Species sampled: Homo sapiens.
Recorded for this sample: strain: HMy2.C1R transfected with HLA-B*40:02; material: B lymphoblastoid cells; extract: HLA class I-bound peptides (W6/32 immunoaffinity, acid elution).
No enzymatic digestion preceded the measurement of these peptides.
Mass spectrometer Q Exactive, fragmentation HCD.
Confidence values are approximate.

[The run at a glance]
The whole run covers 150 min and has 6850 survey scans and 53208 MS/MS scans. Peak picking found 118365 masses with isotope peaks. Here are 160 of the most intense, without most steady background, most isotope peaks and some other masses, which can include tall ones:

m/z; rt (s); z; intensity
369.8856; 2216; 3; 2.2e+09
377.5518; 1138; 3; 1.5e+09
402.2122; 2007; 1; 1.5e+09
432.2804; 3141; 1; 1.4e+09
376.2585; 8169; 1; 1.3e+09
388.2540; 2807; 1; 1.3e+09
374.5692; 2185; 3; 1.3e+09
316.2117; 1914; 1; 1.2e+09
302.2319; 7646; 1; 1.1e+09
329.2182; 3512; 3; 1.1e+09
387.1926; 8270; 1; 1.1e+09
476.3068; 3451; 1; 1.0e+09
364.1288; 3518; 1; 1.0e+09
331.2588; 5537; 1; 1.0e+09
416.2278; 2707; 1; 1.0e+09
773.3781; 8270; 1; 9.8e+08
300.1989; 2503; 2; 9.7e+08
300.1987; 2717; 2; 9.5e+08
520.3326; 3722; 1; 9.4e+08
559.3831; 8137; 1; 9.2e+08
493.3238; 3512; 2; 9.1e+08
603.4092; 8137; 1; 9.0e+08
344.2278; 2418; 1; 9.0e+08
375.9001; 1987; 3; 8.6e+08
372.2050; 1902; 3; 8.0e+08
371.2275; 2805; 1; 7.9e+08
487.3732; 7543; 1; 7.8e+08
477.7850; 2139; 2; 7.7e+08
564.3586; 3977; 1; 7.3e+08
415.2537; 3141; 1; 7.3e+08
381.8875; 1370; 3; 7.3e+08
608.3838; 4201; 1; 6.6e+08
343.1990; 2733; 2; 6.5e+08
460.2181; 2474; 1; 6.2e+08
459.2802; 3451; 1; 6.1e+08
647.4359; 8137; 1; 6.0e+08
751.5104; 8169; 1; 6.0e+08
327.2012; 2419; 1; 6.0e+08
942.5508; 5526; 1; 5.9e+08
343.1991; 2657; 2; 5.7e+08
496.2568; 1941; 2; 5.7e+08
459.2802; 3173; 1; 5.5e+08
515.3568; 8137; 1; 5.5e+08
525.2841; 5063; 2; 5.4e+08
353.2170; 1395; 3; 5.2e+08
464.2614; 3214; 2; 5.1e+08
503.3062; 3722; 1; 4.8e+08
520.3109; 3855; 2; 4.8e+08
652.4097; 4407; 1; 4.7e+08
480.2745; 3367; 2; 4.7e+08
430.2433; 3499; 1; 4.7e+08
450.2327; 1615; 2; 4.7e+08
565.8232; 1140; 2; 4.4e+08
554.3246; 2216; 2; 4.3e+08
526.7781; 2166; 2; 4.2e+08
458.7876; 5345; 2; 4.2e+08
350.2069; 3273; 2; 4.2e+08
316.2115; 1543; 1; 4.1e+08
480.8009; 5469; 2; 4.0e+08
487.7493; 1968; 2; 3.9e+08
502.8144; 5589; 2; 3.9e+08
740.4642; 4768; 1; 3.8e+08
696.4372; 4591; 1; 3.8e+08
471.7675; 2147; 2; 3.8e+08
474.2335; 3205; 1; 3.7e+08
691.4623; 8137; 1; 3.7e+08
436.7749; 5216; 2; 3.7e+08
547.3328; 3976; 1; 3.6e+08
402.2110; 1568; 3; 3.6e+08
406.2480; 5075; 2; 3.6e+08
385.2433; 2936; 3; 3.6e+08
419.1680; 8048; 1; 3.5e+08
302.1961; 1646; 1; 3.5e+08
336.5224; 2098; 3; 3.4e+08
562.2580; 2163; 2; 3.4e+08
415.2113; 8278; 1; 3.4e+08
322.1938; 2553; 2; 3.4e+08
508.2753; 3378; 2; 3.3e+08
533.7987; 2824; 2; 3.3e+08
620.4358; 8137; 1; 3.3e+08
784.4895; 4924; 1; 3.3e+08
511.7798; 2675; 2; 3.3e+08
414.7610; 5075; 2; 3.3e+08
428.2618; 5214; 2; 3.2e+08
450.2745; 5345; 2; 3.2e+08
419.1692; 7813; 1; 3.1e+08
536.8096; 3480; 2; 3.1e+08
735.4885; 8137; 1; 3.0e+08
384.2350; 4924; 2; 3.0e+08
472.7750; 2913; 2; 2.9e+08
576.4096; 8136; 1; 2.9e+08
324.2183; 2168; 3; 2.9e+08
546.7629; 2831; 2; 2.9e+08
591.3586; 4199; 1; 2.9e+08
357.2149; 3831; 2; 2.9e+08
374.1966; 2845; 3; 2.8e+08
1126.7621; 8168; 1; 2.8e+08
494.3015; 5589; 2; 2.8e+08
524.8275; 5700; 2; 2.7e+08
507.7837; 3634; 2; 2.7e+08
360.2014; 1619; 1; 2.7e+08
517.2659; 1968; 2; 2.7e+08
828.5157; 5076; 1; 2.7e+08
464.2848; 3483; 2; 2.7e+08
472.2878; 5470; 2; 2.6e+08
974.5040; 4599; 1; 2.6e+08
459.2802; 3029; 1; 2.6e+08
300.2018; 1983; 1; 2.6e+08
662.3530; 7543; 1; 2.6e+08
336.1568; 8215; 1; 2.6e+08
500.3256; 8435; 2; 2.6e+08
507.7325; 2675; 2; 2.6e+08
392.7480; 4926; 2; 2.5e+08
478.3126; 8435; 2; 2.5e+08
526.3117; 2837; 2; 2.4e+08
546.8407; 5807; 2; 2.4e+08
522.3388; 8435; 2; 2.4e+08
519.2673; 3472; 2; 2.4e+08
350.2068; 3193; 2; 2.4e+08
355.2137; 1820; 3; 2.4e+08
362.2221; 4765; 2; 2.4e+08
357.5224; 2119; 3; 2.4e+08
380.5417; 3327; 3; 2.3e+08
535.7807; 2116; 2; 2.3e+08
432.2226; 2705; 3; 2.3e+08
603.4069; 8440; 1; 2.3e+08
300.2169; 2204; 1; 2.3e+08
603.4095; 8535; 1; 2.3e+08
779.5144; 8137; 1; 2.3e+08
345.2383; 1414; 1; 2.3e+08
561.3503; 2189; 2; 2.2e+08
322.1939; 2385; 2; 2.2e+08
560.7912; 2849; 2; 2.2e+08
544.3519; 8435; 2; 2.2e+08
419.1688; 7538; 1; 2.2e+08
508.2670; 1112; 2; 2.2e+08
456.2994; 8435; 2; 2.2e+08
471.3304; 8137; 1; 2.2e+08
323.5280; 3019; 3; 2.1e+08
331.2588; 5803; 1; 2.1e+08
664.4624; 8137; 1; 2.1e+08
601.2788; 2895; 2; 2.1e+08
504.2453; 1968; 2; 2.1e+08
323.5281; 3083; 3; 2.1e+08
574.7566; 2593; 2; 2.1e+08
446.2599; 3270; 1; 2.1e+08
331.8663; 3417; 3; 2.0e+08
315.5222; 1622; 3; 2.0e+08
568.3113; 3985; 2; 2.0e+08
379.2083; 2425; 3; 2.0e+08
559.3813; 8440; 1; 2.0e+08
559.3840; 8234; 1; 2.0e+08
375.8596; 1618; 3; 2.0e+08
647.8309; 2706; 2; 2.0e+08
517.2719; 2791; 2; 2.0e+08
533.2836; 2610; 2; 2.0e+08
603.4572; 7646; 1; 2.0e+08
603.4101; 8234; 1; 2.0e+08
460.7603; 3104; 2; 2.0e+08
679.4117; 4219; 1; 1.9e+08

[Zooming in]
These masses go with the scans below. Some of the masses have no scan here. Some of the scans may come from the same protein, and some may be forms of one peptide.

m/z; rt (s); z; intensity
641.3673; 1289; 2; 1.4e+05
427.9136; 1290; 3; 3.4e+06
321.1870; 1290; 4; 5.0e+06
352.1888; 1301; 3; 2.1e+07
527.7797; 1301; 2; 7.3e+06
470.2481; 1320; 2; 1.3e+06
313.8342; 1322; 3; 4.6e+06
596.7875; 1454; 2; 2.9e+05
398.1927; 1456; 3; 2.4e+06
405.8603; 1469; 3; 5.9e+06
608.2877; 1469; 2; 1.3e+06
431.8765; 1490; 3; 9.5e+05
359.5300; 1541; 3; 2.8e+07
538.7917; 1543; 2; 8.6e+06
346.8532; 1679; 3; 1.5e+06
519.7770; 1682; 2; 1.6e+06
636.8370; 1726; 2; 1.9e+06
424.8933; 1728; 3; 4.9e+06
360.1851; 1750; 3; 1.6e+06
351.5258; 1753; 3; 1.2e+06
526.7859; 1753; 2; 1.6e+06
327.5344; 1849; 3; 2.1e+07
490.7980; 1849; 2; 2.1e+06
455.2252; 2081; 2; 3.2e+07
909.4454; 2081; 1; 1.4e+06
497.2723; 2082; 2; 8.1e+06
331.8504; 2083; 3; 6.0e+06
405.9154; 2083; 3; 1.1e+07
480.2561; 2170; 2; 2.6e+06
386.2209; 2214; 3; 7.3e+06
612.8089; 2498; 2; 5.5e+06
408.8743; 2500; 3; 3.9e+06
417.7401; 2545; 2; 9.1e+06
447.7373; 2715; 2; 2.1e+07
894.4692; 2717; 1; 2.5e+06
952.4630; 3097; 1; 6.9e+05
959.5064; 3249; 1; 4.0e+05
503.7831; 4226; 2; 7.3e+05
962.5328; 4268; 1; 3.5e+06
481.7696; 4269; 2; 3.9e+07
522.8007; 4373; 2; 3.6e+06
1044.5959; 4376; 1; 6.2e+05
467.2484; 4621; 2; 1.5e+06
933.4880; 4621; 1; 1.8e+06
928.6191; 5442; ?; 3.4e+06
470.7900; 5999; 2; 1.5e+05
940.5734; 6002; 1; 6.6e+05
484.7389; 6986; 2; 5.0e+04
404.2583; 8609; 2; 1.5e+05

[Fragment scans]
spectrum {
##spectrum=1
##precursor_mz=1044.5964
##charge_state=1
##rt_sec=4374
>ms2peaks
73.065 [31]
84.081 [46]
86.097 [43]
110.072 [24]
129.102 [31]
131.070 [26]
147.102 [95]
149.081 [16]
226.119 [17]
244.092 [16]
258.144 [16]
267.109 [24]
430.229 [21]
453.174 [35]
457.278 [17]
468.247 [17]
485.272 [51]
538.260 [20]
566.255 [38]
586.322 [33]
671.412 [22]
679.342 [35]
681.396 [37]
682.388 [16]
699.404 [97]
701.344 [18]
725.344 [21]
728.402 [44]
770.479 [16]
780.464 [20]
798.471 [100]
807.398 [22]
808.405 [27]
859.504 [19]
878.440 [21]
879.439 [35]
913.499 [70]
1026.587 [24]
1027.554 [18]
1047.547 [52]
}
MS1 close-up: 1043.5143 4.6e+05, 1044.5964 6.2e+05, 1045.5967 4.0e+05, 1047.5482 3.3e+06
Potential peptides: {"KENITIVDI": "95%"}
Source protein: Transmembrane protein 126A (TMEM126A, Q9H061)
Peak annotations: b7 798.47 | b6 699.40 | b8 913.50 | b4 485.27 | imm. K-NH3 84.08 | imm. L/I 86.10 | b6-H2O 681.40 | b5 586.32 | prec-H2O 1026.59 | a6 671.41 | b7-H2O 780.46 | a4 457.28 | b4-NH3 468.25 | internal EN 244.09 | b2 258.14 | a7 770.48
Probably mixed in: HEGEILQAF (1+), giving b2 267.11 | b4 453.17 | b5 566.26 | b6 679.34 | b7 807.40 | b8 878.44

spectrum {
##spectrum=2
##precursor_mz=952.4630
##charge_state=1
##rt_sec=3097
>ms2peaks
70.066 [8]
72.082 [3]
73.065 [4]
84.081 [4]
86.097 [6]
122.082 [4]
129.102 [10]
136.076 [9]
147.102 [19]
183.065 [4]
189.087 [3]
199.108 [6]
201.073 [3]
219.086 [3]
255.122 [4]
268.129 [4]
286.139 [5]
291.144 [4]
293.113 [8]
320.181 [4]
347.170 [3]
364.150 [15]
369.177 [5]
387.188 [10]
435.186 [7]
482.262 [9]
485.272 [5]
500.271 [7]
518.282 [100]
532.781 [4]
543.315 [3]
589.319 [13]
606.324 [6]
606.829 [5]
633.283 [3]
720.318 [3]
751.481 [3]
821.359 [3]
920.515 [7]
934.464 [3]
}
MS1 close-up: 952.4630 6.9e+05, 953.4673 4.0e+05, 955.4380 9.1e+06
Potential peptides: {"YEAAPTSTL": "99%"}
Source protein: Serine/threonine-protein kinase VRK3 (VRK3, Q8IV63)
Peak annotations: y5 518.28 | b3 364.15 | y6 589.32 | internal PTST 387.19 | imm. Y 136.08 | b2 293.11 | imm. P 70.07 | y5-H2O 500.27 | b4 435.19 | imm. L/I 86.10 | internal PT 199.11 | internal PTS 286.14 | internal EAAP 369.18 | internal PTS-H2O 268.13 | y3 320.18 | internal TS 189.09 | b6 633.28 | b7 720.32 | b8 821.36

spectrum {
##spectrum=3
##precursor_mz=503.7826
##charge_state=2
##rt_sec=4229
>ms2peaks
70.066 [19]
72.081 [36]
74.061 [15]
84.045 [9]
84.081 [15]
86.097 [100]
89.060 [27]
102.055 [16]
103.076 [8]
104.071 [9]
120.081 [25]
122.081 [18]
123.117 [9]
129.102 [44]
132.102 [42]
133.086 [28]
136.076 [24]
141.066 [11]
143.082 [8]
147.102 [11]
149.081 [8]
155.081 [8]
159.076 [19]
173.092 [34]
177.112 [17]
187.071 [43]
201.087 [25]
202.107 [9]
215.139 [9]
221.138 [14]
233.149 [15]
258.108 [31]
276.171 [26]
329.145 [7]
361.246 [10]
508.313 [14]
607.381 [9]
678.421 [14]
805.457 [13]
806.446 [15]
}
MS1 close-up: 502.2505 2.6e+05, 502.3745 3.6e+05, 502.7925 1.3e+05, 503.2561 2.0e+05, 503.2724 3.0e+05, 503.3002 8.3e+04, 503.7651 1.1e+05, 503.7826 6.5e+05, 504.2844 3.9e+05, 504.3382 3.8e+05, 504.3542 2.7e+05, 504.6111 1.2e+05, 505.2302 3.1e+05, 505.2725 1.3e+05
Potential peptides: {"GEAAAVFKTL": "99%"}
Source protein: BBSome complex member BBS7 (BBS7, Q8IWZ6)
Peak annotations: imm. L/I 86.10 | b2 187.07 | y1 132.10 | imm. V 72.08 | internal EA-CO 173.09 | b3 258.11 | internal FK 276.17 | imm. F 120.08 | internal EA 201.09 | a2 159.08 | imm. E 102.06 | imm. T 74.06 | imm. K-NH3 84.08 | y2 233.15 | y4 508.31 | y6 678.42 | y3 361.25 | imm. E-H2O 84.05 | y2-H2O 215.14 | y5 607.38 | internal AA 143.08 | b4 329.15

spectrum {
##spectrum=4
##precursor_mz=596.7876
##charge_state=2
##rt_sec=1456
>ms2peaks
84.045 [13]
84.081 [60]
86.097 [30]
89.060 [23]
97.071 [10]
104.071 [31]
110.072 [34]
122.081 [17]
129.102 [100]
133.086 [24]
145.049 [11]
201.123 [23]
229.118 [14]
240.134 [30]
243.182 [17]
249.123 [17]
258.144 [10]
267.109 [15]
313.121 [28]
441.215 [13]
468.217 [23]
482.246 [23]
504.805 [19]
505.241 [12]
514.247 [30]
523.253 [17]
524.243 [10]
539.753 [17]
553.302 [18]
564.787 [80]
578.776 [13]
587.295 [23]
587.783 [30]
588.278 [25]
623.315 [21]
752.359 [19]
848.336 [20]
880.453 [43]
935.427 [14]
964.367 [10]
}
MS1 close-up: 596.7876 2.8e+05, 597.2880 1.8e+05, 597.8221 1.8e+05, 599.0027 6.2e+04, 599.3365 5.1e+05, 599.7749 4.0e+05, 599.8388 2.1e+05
Potential peptides: {"KEHEVEKM[Oxidation]F": "99%"}
Source protein: Vacuolar protein sorting-associated protein 33A (VPS33A, Q96AX1)
Peak annotations: prec-CH4SO^2+ 564.79 | imm. K-NH3 84.08 | b7 880.45 | imm. H 110.07 | b8^2+ 514.25 | b2-H2O 240.13 | prec-H2O^2+ 587.78 | y2 313.12 | prec-NH3^2+ 588.28 | y7^2+ 468.22 | b5 623.32 | b6 752.36 | y2-CH4SO 249.12 | y7 935.43 | y3 441.22 | imm. E-H2O 84.05 | b8-H2O^2+ 505.24 | b4 524.24 | b2 258.14

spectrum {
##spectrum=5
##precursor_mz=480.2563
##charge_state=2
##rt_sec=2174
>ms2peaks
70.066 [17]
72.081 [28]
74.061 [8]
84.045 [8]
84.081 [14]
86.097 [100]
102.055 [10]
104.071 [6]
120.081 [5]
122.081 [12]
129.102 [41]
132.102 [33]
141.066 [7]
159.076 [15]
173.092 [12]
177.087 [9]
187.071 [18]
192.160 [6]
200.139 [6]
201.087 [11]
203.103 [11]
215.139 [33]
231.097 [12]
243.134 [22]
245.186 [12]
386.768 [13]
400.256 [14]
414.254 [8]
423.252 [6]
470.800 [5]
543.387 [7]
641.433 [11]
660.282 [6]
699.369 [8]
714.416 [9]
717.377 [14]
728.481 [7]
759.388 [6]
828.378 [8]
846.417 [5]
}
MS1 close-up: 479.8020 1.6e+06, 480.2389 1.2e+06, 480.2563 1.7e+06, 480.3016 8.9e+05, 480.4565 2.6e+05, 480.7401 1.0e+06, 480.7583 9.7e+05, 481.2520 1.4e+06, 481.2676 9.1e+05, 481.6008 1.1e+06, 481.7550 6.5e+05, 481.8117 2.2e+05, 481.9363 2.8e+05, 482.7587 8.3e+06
Potential peptides: none found

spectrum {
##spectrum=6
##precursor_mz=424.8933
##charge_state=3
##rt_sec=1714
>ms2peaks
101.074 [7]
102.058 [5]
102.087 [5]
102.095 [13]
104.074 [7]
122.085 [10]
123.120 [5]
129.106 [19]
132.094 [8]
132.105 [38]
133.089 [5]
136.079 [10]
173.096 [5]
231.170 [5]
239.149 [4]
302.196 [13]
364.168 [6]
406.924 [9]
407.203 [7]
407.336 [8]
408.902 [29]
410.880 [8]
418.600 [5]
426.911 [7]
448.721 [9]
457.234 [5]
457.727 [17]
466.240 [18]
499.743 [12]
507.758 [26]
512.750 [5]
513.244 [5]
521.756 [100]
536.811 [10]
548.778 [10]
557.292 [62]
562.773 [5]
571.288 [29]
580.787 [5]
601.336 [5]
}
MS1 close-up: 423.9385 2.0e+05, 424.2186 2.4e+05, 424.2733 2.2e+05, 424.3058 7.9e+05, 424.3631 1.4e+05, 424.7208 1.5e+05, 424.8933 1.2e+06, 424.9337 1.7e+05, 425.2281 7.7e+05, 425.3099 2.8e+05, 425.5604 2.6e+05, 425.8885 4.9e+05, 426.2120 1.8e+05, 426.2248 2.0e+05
Potential peptides: {"REERNQTQVL": "90%"}
Source protein: FAS-associated factor 2 (FAF2, Q96CS3)
Peak annotations: b8^2+ 521.76 | b7^2+ 457.73 | b7-H2O^2+ 448.72 | b6^2+ 407.20 | y2 231.17 | b8-NH3^2+ 513.24 | b8-H2O^2+ 512.75 | b9-NH3^2+ 562.77

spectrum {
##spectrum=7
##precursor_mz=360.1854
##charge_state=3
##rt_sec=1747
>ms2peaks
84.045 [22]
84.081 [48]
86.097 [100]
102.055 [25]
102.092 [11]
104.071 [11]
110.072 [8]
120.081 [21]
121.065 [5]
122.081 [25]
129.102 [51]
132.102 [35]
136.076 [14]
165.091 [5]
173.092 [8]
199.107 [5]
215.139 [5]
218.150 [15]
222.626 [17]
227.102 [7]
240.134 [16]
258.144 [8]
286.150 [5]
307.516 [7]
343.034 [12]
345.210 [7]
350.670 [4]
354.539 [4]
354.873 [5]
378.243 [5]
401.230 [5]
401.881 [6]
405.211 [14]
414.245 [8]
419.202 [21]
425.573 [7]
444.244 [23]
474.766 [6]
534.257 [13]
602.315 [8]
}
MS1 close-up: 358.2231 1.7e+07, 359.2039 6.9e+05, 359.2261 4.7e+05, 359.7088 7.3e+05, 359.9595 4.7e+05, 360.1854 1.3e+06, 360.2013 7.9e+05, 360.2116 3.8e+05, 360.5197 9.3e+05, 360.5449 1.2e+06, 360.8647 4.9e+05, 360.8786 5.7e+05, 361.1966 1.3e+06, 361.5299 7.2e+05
Potential peptides: {"KEFETPEKA": "99%"}
Source protein: Nucleolar protein 58 (NOP58, Q9Y2X3)
Peak annotations: imm. K-NH3 84.08 | imm. E 102.06 | y4 444.24 | imm. E-H2O 84.05 | imm. F 120.08 | y4^2+ 222.63 | b2-H2O 240.13 | y2 218.15 | b3 405.21 | b4 534.26 | b2 258.14 | b2-NH3^2+ 121.07

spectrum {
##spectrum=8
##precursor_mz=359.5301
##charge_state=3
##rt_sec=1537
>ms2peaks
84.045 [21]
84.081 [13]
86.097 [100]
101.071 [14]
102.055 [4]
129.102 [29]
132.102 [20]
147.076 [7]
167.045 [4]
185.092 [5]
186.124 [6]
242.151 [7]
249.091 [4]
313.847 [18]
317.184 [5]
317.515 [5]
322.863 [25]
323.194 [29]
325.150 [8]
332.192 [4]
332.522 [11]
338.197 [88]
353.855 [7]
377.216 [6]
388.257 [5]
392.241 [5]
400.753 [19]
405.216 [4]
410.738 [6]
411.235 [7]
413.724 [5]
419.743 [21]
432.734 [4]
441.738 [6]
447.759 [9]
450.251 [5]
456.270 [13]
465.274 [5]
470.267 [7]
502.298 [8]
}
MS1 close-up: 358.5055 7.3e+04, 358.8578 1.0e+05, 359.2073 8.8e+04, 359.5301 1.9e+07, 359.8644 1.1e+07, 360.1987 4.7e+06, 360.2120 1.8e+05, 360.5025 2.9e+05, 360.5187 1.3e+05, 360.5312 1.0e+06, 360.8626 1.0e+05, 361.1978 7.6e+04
Potential peptides: {"M[Oxidation]EGKINKQL": "99%"}
Source protein: Nucleolar protein 58 (NOP58, Q9Y2X3)
Peak annotations: imm. L/I 86.10 | prec-CH4SO^3+ 338.20 | imm. E-H2O 84.05 | y1 132.10 | y7^2+ 400.75 | imm. Q 101.07 | imm. K-NH3 84.08 | y8-H2O^2+ 456.27 | y4 502.30 | prec-NH3^3+ 353.86 | y2-H2O 242.15 | y7-NH3^2+ 392.24 | y8^2+ 465.27 | y3 388.26 | a2 249.09 | imm. E 102.06

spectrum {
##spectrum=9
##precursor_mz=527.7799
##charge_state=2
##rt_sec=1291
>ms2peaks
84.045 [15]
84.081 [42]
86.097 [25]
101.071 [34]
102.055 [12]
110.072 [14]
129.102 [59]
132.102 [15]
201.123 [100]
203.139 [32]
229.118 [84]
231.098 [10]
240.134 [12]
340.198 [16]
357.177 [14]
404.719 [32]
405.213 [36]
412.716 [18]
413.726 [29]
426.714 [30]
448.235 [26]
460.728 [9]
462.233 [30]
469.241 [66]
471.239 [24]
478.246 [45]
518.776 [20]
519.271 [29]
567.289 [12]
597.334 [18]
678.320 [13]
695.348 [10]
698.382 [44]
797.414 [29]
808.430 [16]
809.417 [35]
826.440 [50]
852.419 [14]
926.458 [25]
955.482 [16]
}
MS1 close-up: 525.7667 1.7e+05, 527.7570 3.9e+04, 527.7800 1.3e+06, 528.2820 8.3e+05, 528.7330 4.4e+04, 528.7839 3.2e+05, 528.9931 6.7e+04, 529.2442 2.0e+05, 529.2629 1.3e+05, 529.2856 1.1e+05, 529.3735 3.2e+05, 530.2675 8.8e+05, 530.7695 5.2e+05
Potential peptides: {"VEQTKEHAL": "99%"}
Source protein: Outer dense fiber protein 2 (ODF2, Q5BJF6)
Peak annotations: a2 201.12 | b2 229.12 | y4 469.24 | y7 826.44 | y8^2+ 478.25 | y6 698.38 | imm. K-NH3 84.08 | y7-NH3^2+ 405.21 | y7-NH3 809.42 | imm. Q 101.07 | y2 203.14 | y7-H2O^2+ 404.72 | b8^2+ 462.23 | b7^2+ 426.71 | prec-NH3^2+ 519.27 | y7^2+ 413.73 | imm. L/I 86.10 | prec-H2O^2+ 518.78 | y5 597.33 | y3 340.20 | y8 955.48 | y7-H2O 808.43 | imm. E-H2O 84.05 | y1 132.10 | b3 357.18 | b7 852.42 | imm. H 110.07 | imm. E 102.06

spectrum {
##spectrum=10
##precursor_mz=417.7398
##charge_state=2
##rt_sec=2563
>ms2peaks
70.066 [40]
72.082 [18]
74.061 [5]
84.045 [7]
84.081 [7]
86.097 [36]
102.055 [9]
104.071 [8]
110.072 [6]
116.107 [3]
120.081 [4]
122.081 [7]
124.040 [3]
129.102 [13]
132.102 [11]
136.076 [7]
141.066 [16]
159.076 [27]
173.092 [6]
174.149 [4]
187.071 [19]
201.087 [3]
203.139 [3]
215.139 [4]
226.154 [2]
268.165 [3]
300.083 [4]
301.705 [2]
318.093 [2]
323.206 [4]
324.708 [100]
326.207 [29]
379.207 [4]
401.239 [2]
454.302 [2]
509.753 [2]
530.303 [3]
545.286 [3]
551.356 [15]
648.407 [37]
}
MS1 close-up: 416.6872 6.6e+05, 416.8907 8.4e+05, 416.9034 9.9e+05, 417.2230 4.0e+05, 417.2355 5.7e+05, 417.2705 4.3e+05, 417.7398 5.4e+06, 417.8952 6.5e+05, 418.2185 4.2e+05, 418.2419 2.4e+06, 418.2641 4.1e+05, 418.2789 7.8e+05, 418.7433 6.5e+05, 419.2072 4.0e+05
Potential peptides: {"GEPPKPPL": "99%"}
Source protein: Interferon alpha-inducible protein 27-like protein 2 (IFI27L2, Q9H2X8)
Peak annotations: y6^2+ 324.71 | imm. P 70.07 | y6 648.41 | imm. L/I 86.10 | y3 326.21 | a2 159.08 | b2 187.07 | y5 551.36 | y1 132.10 | imm. E 102.06 | imm. K-NH3 84.08 | imm. E-H2O 84.05 | internal PPK 323.21 | internal PK 226.15 | y4 454.30

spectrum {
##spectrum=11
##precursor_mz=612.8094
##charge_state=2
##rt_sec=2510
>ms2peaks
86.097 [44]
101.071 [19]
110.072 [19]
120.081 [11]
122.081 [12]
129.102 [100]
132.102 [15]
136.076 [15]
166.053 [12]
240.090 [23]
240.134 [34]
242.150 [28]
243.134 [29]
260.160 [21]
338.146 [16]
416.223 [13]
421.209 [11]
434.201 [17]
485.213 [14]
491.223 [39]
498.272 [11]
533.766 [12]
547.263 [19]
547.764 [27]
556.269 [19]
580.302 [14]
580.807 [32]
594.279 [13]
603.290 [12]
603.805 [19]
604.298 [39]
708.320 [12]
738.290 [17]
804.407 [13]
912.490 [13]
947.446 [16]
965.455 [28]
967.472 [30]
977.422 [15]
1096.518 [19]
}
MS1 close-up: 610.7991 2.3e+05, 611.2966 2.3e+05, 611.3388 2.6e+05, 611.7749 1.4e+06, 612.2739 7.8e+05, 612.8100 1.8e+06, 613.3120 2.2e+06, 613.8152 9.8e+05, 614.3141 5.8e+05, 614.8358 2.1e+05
Potential peptides: {"KEYSDDKVQL": "99%"}
Source protein: Inhibitor of growth protein 5 (ING5, Q8WYH8)
Peak annotations: imm. L/I 86.10 | prec-NH3^2+ 604.30 | b2-H2O 240.13 | y8 967.47 | y2-NH3 243.13 | b8 965.46 | y2-H2O 242.15 | y2 260.16 | imm. Q 101.07 | b9^2+ 547.26 | prec-H2O^2+ 603.81 | y9 1096.52 | b6 738.29 | b8-H2O 947.45 | imm. Y 136.08 | y1 132.10 | y7 804.41 | b3 421.21

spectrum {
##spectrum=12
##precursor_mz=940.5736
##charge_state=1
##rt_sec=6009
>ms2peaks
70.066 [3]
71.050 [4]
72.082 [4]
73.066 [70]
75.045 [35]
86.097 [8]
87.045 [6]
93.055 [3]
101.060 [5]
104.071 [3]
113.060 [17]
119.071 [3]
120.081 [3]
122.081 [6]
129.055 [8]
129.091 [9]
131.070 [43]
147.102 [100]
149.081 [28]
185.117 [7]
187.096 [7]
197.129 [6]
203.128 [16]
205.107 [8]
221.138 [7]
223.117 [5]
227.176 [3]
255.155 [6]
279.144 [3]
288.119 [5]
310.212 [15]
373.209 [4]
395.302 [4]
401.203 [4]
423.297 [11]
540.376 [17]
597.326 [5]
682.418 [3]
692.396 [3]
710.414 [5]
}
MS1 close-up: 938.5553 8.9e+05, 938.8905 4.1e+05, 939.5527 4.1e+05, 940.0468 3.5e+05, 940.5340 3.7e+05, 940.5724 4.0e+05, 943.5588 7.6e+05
Potential peptides: {"TEGIPVLIV": "90%"}
Source protein: Chromosome transmission fidelity protein 8 homolog (CHTF8, P0CG13)
Peak annotations: y5 540.38 | imm. L/I 86.10 | b7 710.41 | b6 597.33 | b3 288.12 | a4 373.21 | imm. V 72.08 | b4 401.20 | b7-H2O 692.40 | imm. P 70.07 | a7 682.42

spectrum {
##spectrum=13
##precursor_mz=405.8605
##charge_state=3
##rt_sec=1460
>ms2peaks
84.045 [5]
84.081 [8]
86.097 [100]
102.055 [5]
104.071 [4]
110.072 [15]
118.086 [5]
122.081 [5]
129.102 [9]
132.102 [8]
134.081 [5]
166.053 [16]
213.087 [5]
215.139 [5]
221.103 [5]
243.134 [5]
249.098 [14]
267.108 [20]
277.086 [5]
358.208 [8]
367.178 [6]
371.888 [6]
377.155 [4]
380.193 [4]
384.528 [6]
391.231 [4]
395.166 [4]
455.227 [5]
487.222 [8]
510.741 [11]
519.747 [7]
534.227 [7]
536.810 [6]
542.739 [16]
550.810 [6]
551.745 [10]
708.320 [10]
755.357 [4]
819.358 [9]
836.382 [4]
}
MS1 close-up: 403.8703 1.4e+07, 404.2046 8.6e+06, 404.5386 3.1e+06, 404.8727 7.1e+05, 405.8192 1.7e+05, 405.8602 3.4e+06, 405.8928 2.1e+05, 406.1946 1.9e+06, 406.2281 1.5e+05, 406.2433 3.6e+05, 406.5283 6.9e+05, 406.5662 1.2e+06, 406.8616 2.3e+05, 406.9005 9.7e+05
Potential peptides: {"IEHQGDKLEM[Oxidation]": "99%"}
Source protein: Outer dense fiber protein 2 (ODF2, Q5BJF6)
Peak annotations: imm. L/I 86.10 | internal EH 267.11 | y9-H2O^2+ 542.74 | y1 166.05 | imm. H 110.07 | internal EH-H2O 249.10 | y9^2+ 551.75 | y6 708.32 | y7-NH3 819.36 | y8^2+ 487.22 | imm. K-NH3 84.08 | y9-CH4SO^2+ 519.75 | prec-CH4SO^3+ 384.53 | y2-H2O 277.09 | imm. E-H2O 84.05 | imm. E 102.06 | y8-CH4SO^2+ 455.23 | b2 243.13 | a2 215.14 | y7 836.38 | internal EHQ 395.17 | internal EHQ-H2O 377.16 | b3 380.19

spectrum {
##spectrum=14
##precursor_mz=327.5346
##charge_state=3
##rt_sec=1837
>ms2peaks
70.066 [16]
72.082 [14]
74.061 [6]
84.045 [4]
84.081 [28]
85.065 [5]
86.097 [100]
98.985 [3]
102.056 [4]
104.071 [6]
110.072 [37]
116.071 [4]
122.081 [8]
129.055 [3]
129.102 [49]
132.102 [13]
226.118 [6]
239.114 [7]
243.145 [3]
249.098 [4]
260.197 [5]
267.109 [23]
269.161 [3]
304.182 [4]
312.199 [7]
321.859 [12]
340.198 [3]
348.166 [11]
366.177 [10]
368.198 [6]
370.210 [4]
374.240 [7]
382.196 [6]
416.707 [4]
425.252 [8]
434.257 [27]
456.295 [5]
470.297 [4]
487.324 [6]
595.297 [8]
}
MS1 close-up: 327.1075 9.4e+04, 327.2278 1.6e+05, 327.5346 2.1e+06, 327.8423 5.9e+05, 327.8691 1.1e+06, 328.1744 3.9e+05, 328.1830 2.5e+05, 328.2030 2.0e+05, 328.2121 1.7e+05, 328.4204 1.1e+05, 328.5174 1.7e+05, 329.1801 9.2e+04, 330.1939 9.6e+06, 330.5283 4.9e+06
Potential peptides: {"HEVKLNKL": "99%"}
Source protein: V-type proton ATPase subunit d 1 (ATP6V0D1, P61421)
Peak annotations: imm. L/I 86.10 | imm. H 110.07 | imm. K-NH3 84.08 | b2 267.11 | imm. V 72.08 | y1 132.10 | prec-NH3^3+ 321.86 | b3-H2O 348.17 | b3 366.18 | b7^2+ 425.25 | y3 374.24 | a2 239.11 | y4 487.32 | y2 260.20 | b2-H2O 249.10 | imm. E-H2O 84.05 | imm. E 102.06 | b5^2+ 304.18 | y4-NH3 470.30 | internal NK 243.15

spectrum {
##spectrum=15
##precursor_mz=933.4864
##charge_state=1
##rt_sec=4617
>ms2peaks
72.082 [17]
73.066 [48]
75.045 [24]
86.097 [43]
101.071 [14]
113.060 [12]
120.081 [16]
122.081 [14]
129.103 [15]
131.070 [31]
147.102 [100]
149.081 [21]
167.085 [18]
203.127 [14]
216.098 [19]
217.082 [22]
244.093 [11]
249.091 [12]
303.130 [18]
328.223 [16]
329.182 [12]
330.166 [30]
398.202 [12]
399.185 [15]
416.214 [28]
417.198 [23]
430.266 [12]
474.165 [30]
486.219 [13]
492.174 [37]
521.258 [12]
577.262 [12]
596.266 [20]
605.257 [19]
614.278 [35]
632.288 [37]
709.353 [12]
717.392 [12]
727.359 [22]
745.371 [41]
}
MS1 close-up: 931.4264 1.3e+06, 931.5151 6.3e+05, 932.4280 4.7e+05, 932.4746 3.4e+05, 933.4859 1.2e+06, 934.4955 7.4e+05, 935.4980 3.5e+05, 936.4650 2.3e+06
Potential peptides: {"SELSSQLGL": "99%"}
Source protein: TOX high mobility group box family member 4 (TOX4, O94842)
Peak annotations: imm. L/I 86.10 | b7 745.37 | b6 632.29 | b6-H2O 614.28 | b3 330.17 | internal LSSQ 416.21 | b4 417.20 | b7-H2O 727.36 | b2 217.08 | internal SSQ 303.13 | b4-H2O 399.19 | imm. Q 101.07 | b5-H2O 486.22 | y4 430.27 | internal SQL 329.18

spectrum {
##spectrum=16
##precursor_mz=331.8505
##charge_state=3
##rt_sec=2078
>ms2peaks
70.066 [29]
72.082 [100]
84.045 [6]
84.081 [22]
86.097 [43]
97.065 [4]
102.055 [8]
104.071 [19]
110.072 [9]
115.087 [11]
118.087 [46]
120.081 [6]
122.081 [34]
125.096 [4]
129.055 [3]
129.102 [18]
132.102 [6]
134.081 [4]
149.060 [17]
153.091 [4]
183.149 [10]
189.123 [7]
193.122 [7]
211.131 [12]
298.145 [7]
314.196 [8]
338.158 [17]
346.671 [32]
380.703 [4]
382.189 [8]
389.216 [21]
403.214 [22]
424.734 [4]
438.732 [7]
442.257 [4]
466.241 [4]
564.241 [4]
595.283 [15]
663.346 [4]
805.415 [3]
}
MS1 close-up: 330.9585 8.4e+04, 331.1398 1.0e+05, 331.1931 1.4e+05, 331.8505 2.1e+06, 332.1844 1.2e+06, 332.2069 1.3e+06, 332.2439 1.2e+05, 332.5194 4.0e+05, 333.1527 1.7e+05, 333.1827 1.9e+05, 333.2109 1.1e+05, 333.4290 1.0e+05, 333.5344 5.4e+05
Potential peptides: {"KEAHEPLAV": "99%"}
Source protein: Nucleolar protein 58 (NOP58, Q9Y2X3)
Peak annotations: imm. V 72.08 | y1 118.09 | imm. L/I 86.10 | b6^2+ 346.67 | imm. P 70.07 | imm. K-NH3 84.08 | b7^2+ 403.21 | b6-NH3^2+ 338.16 | b5 595.28 | imm. H 110.07 | imm. E 102.06 | b8^2+ 438.73 | b5^2+ 298.15 | y2 189.12 | imm. E-H2O 84.05 | b4 466.24 | b7 805.42

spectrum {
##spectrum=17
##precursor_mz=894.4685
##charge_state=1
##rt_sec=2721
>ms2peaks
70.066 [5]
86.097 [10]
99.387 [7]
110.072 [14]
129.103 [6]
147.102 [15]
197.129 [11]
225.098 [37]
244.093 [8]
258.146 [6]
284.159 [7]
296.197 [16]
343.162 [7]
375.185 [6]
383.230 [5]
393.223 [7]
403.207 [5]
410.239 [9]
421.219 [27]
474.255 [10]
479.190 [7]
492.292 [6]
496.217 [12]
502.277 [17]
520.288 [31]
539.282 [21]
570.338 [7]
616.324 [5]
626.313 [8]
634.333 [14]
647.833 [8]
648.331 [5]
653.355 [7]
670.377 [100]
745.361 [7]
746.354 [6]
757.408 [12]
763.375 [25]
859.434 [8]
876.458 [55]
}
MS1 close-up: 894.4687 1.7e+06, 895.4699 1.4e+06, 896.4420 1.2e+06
Potential peptides: {"HSPVVNEL": "99%"}
Source protein: Nucleolar protein 58 (NOP58, Q9Y2X3)
Peak annotations: y6 670.38 | prec-H2O 876.46 | b2 225.10 | b5 520.29 | b4 421.22 | b7 763.38 | internal PVVNE 539.28 | b5-H2O 502.28 | internal PVV 296.20 | b6 634.33 | imm. H 110.07 | y7 757.41 | internal PV 197.13 | imm. L/I 86.10 | y4 474.26 | internal PVVN 410.24 | internal NE 244.09 | internal SPV 284.16 | internal VNE 343.16 | a4 393.22 | b7-H2O 745.36 | y6-NH3 653.36 | y3 375.19 | a5 492.29 | b7-NH3 746.35 | b6-H2O 616.32 | imm. P 70.07 | b4-H2O 403.21 | internal SPVV 383.23

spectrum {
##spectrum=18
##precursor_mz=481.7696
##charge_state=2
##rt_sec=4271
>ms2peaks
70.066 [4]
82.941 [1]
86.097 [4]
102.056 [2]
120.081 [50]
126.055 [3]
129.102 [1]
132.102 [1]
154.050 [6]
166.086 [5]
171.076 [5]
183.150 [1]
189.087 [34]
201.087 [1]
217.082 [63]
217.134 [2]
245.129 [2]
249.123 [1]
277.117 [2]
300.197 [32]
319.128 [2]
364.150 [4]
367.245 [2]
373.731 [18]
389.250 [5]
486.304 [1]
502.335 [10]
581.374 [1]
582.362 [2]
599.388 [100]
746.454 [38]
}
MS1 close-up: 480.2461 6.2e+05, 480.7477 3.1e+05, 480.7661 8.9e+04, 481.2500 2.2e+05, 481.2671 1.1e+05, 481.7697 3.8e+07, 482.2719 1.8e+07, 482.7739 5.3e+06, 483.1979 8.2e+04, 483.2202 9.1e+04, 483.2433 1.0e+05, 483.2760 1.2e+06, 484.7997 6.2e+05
Potential peptides: {"SEFPIRTL": "99%"}
Source protein: Cytoskeleton-associated protein 5 (CKAP5, Q14008)
Peak annotations: y5 599.39 | b2 217.08 | imm. F 120.08 | y6 746.45 | a2 189.09 | y5^2+ 300.20 | y6^2+ 373.73 | y4 502.34 | y3 389.25 | imm. P 70.07 | imm. L/I 86.10 | b3 364.15 | internal FP 245.13 | internal FP-CO 217.13 | imm. E 102.06 | internal EF 277.12 | internal PIR 367.25 | y5-NH3 582.36 | y5-H2O 581.37 | y1 132.10 | internal EF-CO 249.12

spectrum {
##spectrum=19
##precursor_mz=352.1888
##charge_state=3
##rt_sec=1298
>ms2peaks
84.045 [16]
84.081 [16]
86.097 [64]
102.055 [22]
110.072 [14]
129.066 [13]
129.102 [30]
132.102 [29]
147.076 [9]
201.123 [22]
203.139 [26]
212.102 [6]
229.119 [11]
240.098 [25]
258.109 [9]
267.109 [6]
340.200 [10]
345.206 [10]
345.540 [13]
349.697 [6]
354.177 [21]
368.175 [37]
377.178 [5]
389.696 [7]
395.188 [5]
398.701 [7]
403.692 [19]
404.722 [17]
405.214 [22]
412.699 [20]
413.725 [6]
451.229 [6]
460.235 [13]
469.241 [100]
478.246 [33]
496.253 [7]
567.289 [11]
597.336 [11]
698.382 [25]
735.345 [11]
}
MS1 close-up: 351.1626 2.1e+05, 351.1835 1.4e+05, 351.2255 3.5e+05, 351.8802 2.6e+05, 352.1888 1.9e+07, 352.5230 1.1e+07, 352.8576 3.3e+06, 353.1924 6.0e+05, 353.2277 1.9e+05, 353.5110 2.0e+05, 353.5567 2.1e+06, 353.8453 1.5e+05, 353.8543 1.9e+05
The same neutral mass as scan 9, in a different charge state and at about the same time. Recurring here: scan 9's y1, y2, y3, y4, y5, y6, y7^2+ and y8^2+.
Potential peptides: {"VEQTKEHAL": "99%"}
Source protein: Outer dense fiber protein 2 (ODF2, Q5BJF6)
Peak annotations: y4 469.24 | imm. L/I 86.10 | y8^2+ 478.25 | y1 132.10 | y2 203.14 | y6 698.38 | internal EQ-H2O 240.10 | y7-NH3^2+ 405.21 | a2 201.12 | imm. E 102.06 | y7-H2O^2+ 404.72 | imm. K-NH3 84.08 | imm. E-H2O 84.05 | imm. H 110.07 | y5 597.34 | b2 229.12 | y3 340.20 | internal EQ 258.11 | internal TKEH 496.25 | internal EH 267.11 | y7^2+ 413.73 | y4-H2O 451.23 | y6^2+ 349.70

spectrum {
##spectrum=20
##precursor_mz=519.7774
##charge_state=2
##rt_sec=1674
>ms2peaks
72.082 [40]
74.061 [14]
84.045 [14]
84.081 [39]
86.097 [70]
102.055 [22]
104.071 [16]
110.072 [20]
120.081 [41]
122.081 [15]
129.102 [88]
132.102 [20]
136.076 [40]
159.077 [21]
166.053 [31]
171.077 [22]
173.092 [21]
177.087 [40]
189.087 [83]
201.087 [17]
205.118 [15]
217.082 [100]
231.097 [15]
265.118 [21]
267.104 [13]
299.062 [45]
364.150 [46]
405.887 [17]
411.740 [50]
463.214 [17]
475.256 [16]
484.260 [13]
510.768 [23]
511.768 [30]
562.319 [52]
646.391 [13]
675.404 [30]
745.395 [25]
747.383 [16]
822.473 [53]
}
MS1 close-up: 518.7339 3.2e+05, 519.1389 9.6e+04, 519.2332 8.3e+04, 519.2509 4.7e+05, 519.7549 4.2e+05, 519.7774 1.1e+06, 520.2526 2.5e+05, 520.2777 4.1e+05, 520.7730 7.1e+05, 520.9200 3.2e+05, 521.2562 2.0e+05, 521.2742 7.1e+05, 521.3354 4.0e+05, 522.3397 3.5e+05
Potential peptides: {"SEFIKEKSA": "99%"}
Source protein: Protein kintoun (DNAAF2, Q9NVR5)
Peak annotations: b2 217.08 | a2 189.09 | imm. L/I 86.10 | y7 822.47 | y5 562.32 | y7^2+ 411.74 | b3 364.15 | imm. F 120.08 | y2 177.09 | imm. K-NH3 84.08 | y6 675.40 | prec-H2O^2+ 510.77 | imm. E 102.06 | y2-H2O 159.08 | b8^2+ 475.26 | imm. E-H2O 84.05

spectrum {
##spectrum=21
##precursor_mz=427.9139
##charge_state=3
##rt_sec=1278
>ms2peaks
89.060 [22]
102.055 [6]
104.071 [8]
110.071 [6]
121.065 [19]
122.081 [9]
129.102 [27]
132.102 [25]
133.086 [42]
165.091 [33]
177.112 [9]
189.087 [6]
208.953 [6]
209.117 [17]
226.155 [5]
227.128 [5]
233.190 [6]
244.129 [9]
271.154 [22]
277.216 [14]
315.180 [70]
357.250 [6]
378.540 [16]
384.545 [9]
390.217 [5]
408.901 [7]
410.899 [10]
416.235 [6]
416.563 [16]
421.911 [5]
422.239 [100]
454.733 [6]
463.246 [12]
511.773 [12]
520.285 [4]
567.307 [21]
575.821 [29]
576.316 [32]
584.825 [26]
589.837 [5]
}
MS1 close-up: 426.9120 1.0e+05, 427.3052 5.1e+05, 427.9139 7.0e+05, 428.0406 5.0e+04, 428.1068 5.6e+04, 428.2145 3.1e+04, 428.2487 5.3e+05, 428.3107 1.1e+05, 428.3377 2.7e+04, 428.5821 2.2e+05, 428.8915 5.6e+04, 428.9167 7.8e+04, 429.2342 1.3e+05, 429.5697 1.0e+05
Potential peptides: {"KERPEREPKL": "90%"}
Source protein: SH3 domain-containing kinase-binding protein 1 (SH3KBP1, Q96B97)
Peak annotations: prec-NH3^3+ 422.24 | b9^2+ 575.82 | y1 132.10 | b9-NH3^2+ 567.31 | b2-NH3^2+ 121.07 | b7^2+ 463.25 | b8^2+ 511.77 | b7-NH3^2+ 454.73 | imm. E 102.06 | y3 357.25 | prec-H2O^3+ 421.91

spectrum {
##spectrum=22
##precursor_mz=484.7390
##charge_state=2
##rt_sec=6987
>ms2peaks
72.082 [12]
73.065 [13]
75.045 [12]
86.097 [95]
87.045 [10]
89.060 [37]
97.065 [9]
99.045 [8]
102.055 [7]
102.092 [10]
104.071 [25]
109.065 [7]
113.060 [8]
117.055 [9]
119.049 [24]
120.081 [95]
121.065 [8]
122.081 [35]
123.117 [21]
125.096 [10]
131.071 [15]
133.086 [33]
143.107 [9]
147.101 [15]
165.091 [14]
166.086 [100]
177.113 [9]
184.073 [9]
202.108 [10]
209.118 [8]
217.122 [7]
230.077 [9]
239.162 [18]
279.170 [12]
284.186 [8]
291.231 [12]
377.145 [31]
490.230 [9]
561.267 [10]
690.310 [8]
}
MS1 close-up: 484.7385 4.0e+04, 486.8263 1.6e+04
Potential peptides: {"NDFLAEIF": "95%"}
Source protein: Cytoskeleton-associated protein 5 (CKAP5, Q14008)
Peak annotations: y1 166.09 | imm. L/I 86.10 | imm. F 120.08 | b3 377.15 | y2 279.17 | b5 561.27 | b4 490.23 | b2 230.08 | b6 690.31 | imm. E 102.06

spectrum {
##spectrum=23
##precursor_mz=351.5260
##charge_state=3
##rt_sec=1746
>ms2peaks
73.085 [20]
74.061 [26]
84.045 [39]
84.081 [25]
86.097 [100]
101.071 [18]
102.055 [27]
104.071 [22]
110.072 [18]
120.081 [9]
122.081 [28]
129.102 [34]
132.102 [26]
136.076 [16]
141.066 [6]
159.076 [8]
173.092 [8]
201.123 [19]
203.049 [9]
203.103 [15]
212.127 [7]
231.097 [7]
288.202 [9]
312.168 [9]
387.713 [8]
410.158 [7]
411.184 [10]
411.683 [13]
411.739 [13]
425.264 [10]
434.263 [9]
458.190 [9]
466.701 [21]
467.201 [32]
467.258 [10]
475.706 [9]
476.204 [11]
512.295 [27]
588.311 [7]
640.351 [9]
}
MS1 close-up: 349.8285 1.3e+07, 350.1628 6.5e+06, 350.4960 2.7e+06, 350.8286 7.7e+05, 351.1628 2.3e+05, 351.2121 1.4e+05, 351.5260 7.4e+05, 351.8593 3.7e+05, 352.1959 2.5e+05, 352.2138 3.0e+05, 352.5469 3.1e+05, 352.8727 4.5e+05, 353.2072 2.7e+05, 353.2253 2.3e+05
Potential peptides: {"TEAAKKEYL": "85%"}
Source protein: TOX high mobility group box family member 4 (TOX4, O94842) (or a close relative)
Peak annotations: imm. L/I 86.10 | imm. E-H2O 84.05 | imm. E 102.06 | a1 74.06 | y1 132.10 | imm. K-NH3 84.08 | imm. Y 136.08 | a2 203.10 | y7^2+ 411.74 | y8-H2O^2+ 467.26 | b2 231.10

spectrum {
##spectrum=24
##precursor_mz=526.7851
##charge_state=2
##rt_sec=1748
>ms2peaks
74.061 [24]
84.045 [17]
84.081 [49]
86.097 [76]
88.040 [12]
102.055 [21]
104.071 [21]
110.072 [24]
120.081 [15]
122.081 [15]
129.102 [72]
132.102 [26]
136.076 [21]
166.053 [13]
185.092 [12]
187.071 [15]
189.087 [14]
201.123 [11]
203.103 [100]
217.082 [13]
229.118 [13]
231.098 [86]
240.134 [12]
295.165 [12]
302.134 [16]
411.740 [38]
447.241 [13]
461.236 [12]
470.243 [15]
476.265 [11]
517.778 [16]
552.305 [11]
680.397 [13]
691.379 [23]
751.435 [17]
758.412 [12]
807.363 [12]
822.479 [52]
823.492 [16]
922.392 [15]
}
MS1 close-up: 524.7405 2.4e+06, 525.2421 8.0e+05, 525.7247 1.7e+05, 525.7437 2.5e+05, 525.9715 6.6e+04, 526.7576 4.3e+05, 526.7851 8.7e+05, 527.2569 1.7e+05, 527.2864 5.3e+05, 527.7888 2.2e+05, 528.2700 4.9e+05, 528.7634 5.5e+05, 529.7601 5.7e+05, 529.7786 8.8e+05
Same neutral mass as scan 23, in a different charge state and at about the same time. Shared peaks include that scan's b2, y1 and y7^2+.
Potential peptides: {"TEAAKKEYL": "99%"}
Source protein: TOX high mobility group box family member 4 (TOX4, O94842) (or a close relative)
Peak annotations: a2 203.10 | b2 231.10 | imm. L/I 86.10 | y7 822.48 | imm. K-NH3 84.08 | y7^2+ 411.74 | y1 132.10 | a1 74.06 | imm. Y 136.08 | imm. E 102.06 | y6 751.44 | imm. E-H2O 84.05 | b3 302.13 | prec-H2O^2+ 517.78 | y5 680.40 | y2 295.17 | b8^2+ 461.24 | b7 758.41 | y4 552.31 | y8^2+ 476.27

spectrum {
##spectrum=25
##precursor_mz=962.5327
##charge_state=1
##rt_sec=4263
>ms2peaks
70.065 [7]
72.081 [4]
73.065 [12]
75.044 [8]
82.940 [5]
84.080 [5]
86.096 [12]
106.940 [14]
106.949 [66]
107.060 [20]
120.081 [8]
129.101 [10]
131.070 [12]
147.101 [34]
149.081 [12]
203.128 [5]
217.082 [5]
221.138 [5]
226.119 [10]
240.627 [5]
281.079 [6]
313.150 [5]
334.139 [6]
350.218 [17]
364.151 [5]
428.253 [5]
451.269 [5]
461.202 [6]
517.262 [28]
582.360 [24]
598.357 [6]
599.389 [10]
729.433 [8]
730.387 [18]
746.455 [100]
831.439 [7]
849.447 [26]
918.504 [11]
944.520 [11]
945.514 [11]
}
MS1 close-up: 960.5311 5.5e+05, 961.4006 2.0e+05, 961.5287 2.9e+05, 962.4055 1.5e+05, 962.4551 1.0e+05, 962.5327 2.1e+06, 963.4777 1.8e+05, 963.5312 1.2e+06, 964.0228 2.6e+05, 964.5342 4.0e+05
Same neutral mass as scan 18, in a different charge state and at about the same time. Shared peaks include that scan's b2, b3, y5 and y6.
Potential peptides: {"SEFPIRTL": "99%"}
Source protein: Cytoskeleton-associated protein 5 (CKAP5, Q14008)
Peak annotations: y6 746.46 | y5-NH3 582.36 | b6 730.39 | imm. L/I 86.10 | prec-NH3 945.51 | prec-H2O 944.52 | y5 599.39 | imm. F 120.08 | y6-NH3 729.43 | imm. P 70.07 | b7 831.44 | b4 461.20 | b3 364.15 | b2 217.08

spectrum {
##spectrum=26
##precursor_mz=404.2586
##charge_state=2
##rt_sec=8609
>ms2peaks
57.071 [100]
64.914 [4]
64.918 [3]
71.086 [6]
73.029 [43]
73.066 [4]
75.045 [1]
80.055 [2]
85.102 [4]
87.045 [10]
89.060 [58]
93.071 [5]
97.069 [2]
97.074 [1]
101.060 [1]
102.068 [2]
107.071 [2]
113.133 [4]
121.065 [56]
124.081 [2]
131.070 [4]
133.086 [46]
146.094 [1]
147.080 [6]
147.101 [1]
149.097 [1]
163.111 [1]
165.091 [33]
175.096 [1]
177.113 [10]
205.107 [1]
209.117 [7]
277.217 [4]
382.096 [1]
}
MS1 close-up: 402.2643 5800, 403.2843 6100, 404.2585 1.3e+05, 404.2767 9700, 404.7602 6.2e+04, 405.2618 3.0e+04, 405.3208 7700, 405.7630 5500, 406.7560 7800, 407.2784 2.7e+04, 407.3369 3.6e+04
Potential peptides: unassigned

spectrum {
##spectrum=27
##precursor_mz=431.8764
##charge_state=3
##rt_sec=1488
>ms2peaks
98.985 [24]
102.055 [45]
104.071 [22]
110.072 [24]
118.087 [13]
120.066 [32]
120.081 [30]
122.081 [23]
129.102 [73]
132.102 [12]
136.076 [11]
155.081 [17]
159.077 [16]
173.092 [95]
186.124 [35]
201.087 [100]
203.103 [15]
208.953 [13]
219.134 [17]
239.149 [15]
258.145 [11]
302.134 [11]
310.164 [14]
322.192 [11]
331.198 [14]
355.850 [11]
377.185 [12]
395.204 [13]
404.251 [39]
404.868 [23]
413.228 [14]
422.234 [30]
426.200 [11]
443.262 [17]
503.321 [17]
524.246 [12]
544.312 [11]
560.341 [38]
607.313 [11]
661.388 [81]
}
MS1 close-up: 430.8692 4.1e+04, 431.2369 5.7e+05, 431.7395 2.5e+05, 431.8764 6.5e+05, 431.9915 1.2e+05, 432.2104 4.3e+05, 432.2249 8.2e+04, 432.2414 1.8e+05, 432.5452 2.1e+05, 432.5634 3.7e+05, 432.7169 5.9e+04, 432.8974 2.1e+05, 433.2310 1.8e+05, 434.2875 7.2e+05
Potential peptides: {"KEHEVEKM[Oxidation]FT": "90%"}
Source protein: Vacuolar protein sorting-associated protein 33A (VPS33A, Q96AX1)
Peak annotations: y1-H2O 102.06 | y1 120.07 | imm. F 120.08 | imm. H 110.07 | b3 395.20 | y6-NH3^2+ 377.19 | b4 524.25 | prec-NH3^3+ 426.20 | b2 258.15 | y5-CH4SO 607.31
Probably mixed in: AETGVGKTV (2+), giving y1 118.09 | b2 201.09 | y2 219.13 | b3 302.13 | y4 404.25 | y5 503.32 | y6 560.34 | y7 661.39

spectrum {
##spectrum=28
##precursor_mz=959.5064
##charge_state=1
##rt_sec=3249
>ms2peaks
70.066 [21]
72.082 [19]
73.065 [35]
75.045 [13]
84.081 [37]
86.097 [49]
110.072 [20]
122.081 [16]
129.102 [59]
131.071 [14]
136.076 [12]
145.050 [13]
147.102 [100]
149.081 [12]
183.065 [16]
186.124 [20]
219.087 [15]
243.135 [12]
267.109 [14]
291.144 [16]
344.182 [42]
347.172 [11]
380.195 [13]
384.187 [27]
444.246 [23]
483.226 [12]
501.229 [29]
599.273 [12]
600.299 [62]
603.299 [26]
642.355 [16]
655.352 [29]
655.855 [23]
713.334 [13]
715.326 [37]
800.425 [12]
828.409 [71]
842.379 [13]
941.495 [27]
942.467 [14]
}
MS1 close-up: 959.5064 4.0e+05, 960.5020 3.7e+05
Potential peptides: {"DALSNVDLL": "75%", "GEGKEVDIL": "10%"}
Peak annotations (first sequence): b8 828.41 | b6 600.30 | imm. L/I 86.10 | b7 715.33 | b5 501.23 | prec-H2O 941.50 | imm. V 72.08 | y6-H2O 642.36 | prec-NH3 942.47 | b5-H2O 483.23

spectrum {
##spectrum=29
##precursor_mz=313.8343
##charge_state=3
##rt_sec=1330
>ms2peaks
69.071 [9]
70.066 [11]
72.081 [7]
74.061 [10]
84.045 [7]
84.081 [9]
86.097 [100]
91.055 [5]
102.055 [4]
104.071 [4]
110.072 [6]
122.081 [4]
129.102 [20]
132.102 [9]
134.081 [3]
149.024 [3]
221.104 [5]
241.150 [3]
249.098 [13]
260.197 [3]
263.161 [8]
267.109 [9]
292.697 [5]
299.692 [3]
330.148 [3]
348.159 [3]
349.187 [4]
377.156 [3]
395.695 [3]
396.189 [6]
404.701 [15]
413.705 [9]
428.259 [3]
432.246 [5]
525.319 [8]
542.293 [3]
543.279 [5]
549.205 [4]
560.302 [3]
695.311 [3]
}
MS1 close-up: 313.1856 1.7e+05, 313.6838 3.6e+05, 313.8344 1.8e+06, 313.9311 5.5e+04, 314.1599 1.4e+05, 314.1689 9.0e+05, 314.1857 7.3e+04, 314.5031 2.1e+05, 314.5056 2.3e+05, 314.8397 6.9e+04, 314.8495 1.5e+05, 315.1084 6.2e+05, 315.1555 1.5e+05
Compared with scan 13, the neutral mass is about 276.08 Da lighter. Moved by the same mass, divided by the ion's charge: that scan's y6 to 432.25 (y4 here), y7 to 560.30 (y5 here), y8^2+ to 349.19 (y6^2+ here), y9^2+ to 413.71 (y7^2+ here).
Potential peptides: {"IEHQGDKL": "99%"}
Source protein: Outer dense fiber protein 2 (ODF2, Q5BJF6)
Peak annotations: imm. L/I 86.10 | b7^2+ 404.70 | internal EH-H2O 249.10 | y7^2+ 413.71 | imm. K-NH3 84.08 | internal EH 267.11 | y1 132.10 | imm. E-H2O 84.05 | imm. H 110.07 | b7-NH3^2+ 396.19 | y5-NH3 543.28 | y4 432.25 | y6^2+ 349.19 | imm. E 102.06 | y2 260.20 | b7-H2O^2+ 395.70 | y5 560.30 | y5-H2O 542.29

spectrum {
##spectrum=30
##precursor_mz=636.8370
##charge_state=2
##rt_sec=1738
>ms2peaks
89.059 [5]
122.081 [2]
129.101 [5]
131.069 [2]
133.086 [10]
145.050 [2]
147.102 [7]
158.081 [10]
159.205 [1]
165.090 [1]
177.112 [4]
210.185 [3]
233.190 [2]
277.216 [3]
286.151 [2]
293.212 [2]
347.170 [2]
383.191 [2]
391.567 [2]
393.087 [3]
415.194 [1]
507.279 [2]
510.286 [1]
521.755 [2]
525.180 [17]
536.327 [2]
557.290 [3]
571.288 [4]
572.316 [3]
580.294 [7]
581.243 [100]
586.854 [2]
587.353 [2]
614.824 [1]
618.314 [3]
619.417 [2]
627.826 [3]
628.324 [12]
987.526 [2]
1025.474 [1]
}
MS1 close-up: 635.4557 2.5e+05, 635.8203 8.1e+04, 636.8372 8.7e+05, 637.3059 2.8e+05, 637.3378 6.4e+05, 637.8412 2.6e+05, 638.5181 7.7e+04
Potential peptides: {"REERNQTQVL": "90%"}
Source protein: FAS-associated factor 2 (FAF2, Q96CS3)
Peak annotations: prec-NH3^2+ 628.32 | prec-H2O^2+ 627.83 | b8^2+ 521.76 | b2 286.15 | y8 987.53 | b3 415.19 | b8-NH3 1025.47

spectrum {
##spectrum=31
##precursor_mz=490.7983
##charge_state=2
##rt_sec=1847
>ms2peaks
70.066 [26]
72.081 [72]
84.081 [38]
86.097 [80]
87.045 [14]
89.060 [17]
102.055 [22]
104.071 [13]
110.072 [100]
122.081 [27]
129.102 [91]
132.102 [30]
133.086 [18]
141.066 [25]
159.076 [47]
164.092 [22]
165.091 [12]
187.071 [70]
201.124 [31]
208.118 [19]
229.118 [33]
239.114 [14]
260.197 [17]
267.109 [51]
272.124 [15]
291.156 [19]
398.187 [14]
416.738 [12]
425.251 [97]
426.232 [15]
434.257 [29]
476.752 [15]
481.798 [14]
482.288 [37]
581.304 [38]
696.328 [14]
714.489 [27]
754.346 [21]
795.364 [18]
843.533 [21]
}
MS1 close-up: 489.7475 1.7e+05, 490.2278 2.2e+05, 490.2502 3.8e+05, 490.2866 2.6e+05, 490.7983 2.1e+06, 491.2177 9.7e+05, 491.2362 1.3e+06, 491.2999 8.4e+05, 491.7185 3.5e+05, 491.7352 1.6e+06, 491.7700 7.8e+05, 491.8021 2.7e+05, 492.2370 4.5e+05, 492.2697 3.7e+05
Same neutral mass as scan 14, in a different charge state and at about the same time. Recurring here: scan 14's b2, b7^2+, y1 and y2.
Potential peptides: {"HEVKLNKL": "95%"}
Source protein: V-type proton ATPase subunit d 1 (ATP6V0D1, P61421)
Peak annotations: imm. H 110.07 | b7^2+ 425.25 | imm. L/I 86.10 | imm. V 72.08 | b2 267.11 | imm. K-NH3 84.08 | prec-NH3^2+ 482.29 | internal EV 229.12 | internal EV-CO 201.12 | y1 132.10 | y6 714.49 | imm. E 102.06 | y7 843.53 | y2 260.20 | a2 239.11 | prec-H2O^2+ 481.80 | b7-NH3^2+ 416.74

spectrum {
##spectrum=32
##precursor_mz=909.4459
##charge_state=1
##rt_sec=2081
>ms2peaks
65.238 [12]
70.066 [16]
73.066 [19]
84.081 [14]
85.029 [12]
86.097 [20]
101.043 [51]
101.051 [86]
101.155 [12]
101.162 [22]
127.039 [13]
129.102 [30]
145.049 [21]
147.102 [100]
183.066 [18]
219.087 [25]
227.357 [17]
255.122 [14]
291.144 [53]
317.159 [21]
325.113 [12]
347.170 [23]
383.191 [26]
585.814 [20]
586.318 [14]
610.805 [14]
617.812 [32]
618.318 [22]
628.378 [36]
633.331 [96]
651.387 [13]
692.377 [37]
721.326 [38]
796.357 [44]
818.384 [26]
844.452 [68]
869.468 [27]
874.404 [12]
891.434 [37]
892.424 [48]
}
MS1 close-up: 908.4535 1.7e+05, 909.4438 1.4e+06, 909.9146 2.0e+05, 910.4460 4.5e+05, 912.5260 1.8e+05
Potential peptides: {"FESSGGRGL": "90%"}
Source protein: Inhibitor of growth protein 5 (ING5, Q8WYH8)
Peak annotations: y7 633.33 | prec-NH3 892.42 | b7 721.33 | prec-H2O 891.43 | imm. L/I 86.10

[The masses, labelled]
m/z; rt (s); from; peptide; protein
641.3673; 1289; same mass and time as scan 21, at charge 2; KERPEREPKL; SH3KBP1
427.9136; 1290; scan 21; KERPEREPKL; SH3KBP1
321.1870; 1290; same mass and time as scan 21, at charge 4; KERPEREPKL; SH3KBP1
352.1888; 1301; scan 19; VEQTKEHAL; ODF2
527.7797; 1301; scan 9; VEQTKEHAL; ODF2
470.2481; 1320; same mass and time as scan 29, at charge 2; IEHQGDKL; ODF2
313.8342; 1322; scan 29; IEHQGDKL; ODF2
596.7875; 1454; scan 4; KEHEVEKM[Oxidation]F; VPS33A
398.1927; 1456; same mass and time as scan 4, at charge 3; KEHEVEKM[Oxidation]F; VPS33A
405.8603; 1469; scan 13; IEHQGDKLEM[Oxidation]; ODF2
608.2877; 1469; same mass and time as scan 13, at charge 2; IEHQGDKLEM[Oxidation]; ODF2
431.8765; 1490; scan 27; KEHEVEKM[Oxidation]FT; VPS33A
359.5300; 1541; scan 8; M[Oxidation]EGKINKQL; NOP58
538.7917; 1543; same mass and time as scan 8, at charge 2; M[Oxidation]EGKINKQL; NOP58
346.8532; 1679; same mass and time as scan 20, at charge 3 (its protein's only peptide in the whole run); SEFIKEKSA; DNAAF2 (rests on one peptide)
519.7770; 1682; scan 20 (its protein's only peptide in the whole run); SEFIKEKSA; DNAAF2 (rests on one peptide)
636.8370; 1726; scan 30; REERNQTQVL; FAF2
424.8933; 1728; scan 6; REERNQTQVL; FAF2
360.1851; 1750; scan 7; KEFETPEKA; NOP58
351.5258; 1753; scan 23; TEAAKKEYL; TOX4 (or a close relative)
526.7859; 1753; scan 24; TEAAKKEYL; TOX4 (or a close relative)
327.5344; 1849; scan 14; HEVKLNKL; ATP6V0D1
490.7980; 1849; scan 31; HEVKLNKL; ATP6V0D1
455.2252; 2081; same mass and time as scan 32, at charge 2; FESSGGRGL; ING5
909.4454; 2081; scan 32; FESSGGRGL; ING5
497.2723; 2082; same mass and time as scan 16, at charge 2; KEAHEPLAV; NOP58
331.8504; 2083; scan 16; KEAHEPLAV; NOP58
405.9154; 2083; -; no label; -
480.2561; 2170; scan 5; no label; -
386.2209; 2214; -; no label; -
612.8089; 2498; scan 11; KEYSDDKVQL; ING5
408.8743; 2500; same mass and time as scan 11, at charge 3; KEYSDDKVQL; ING5
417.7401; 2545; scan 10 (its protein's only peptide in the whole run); GEPPKPPL; IFI27L2 (rests on one peptide)
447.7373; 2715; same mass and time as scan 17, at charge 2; HSPVVNEL; NOP58
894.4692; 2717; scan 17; HSPVVNEL; NOP58
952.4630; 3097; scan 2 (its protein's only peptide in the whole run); YEAAPTSTL; VRK3 (rests on one peptide)
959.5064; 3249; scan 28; DALSNVDLL (uncertain); -
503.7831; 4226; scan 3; GEAAAVFKTL; BBS7
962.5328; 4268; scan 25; SEFPIRTL; CKAP5
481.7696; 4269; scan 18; SEFPIRTL; CKAP5
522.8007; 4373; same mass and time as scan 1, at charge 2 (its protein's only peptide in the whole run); KENITIVDI; TMEM126A (rests on one peptide)
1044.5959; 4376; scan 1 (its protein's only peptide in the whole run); KENITIVDI; TMEM126A (rests on one peptide)
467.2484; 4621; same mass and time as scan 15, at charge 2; SELSSQLGL; TOX4
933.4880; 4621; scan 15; SELSSQLGL; TOX4
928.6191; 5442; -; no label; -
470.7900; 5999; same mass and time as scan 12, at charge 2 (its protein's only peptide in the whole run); TEGIPVLIV; CHTF8 (rests on one peptide)
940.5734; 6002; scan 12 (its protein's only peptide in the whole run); TEGIPVLIV; CHTF8 (rests on one peptide)
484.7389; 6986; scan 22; NDFLAEIF; CKAP5
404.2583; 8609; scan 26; no label; -

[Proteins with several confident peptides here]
- Scans 4 and 27: 2 peptides of Vacuolar protein sorting-associated protein 33A (VPS33A, Q96AX1). These scans cover residues 56-65 of its 596 residues.
- Scans 7, 8, 16 and 17: 4 peptides of Nucleolar protein 58 (NOP58, Q9Y2X3). These scans cover residues 30-38, 64-72, 81-89 and 108-115 of its 529 residues.
- Scans 9, 13, 19 and 29: 3 peptides of Outer dense fiber protein 2 (ODF2, Q5BJF6). These scans cover residues 638-647 and 726-734 of its 829 residues.
- Scans 11 and 32: 2 peptides of Inhibitor of growth protein 5 (ING5, Q8WYH8). These scans cover residues 76-85 and 120-128 of its 240 residues.
- Scans 15, 23 and 24: 2 peptides of TOX high mobility group box family member 4 (TOX4, O94842). These scans cover residues 147-155 and 276-284 of its 621 residues. 1 of the peptides could also come from a close relative.
- Scans 18, 22 and 25: 2 peptides of Cytoskeleton-associated protein 5 (CKAP5, Q14008). These scans cover residues 1753-1760 and 1830-1837 of its 2032 residues.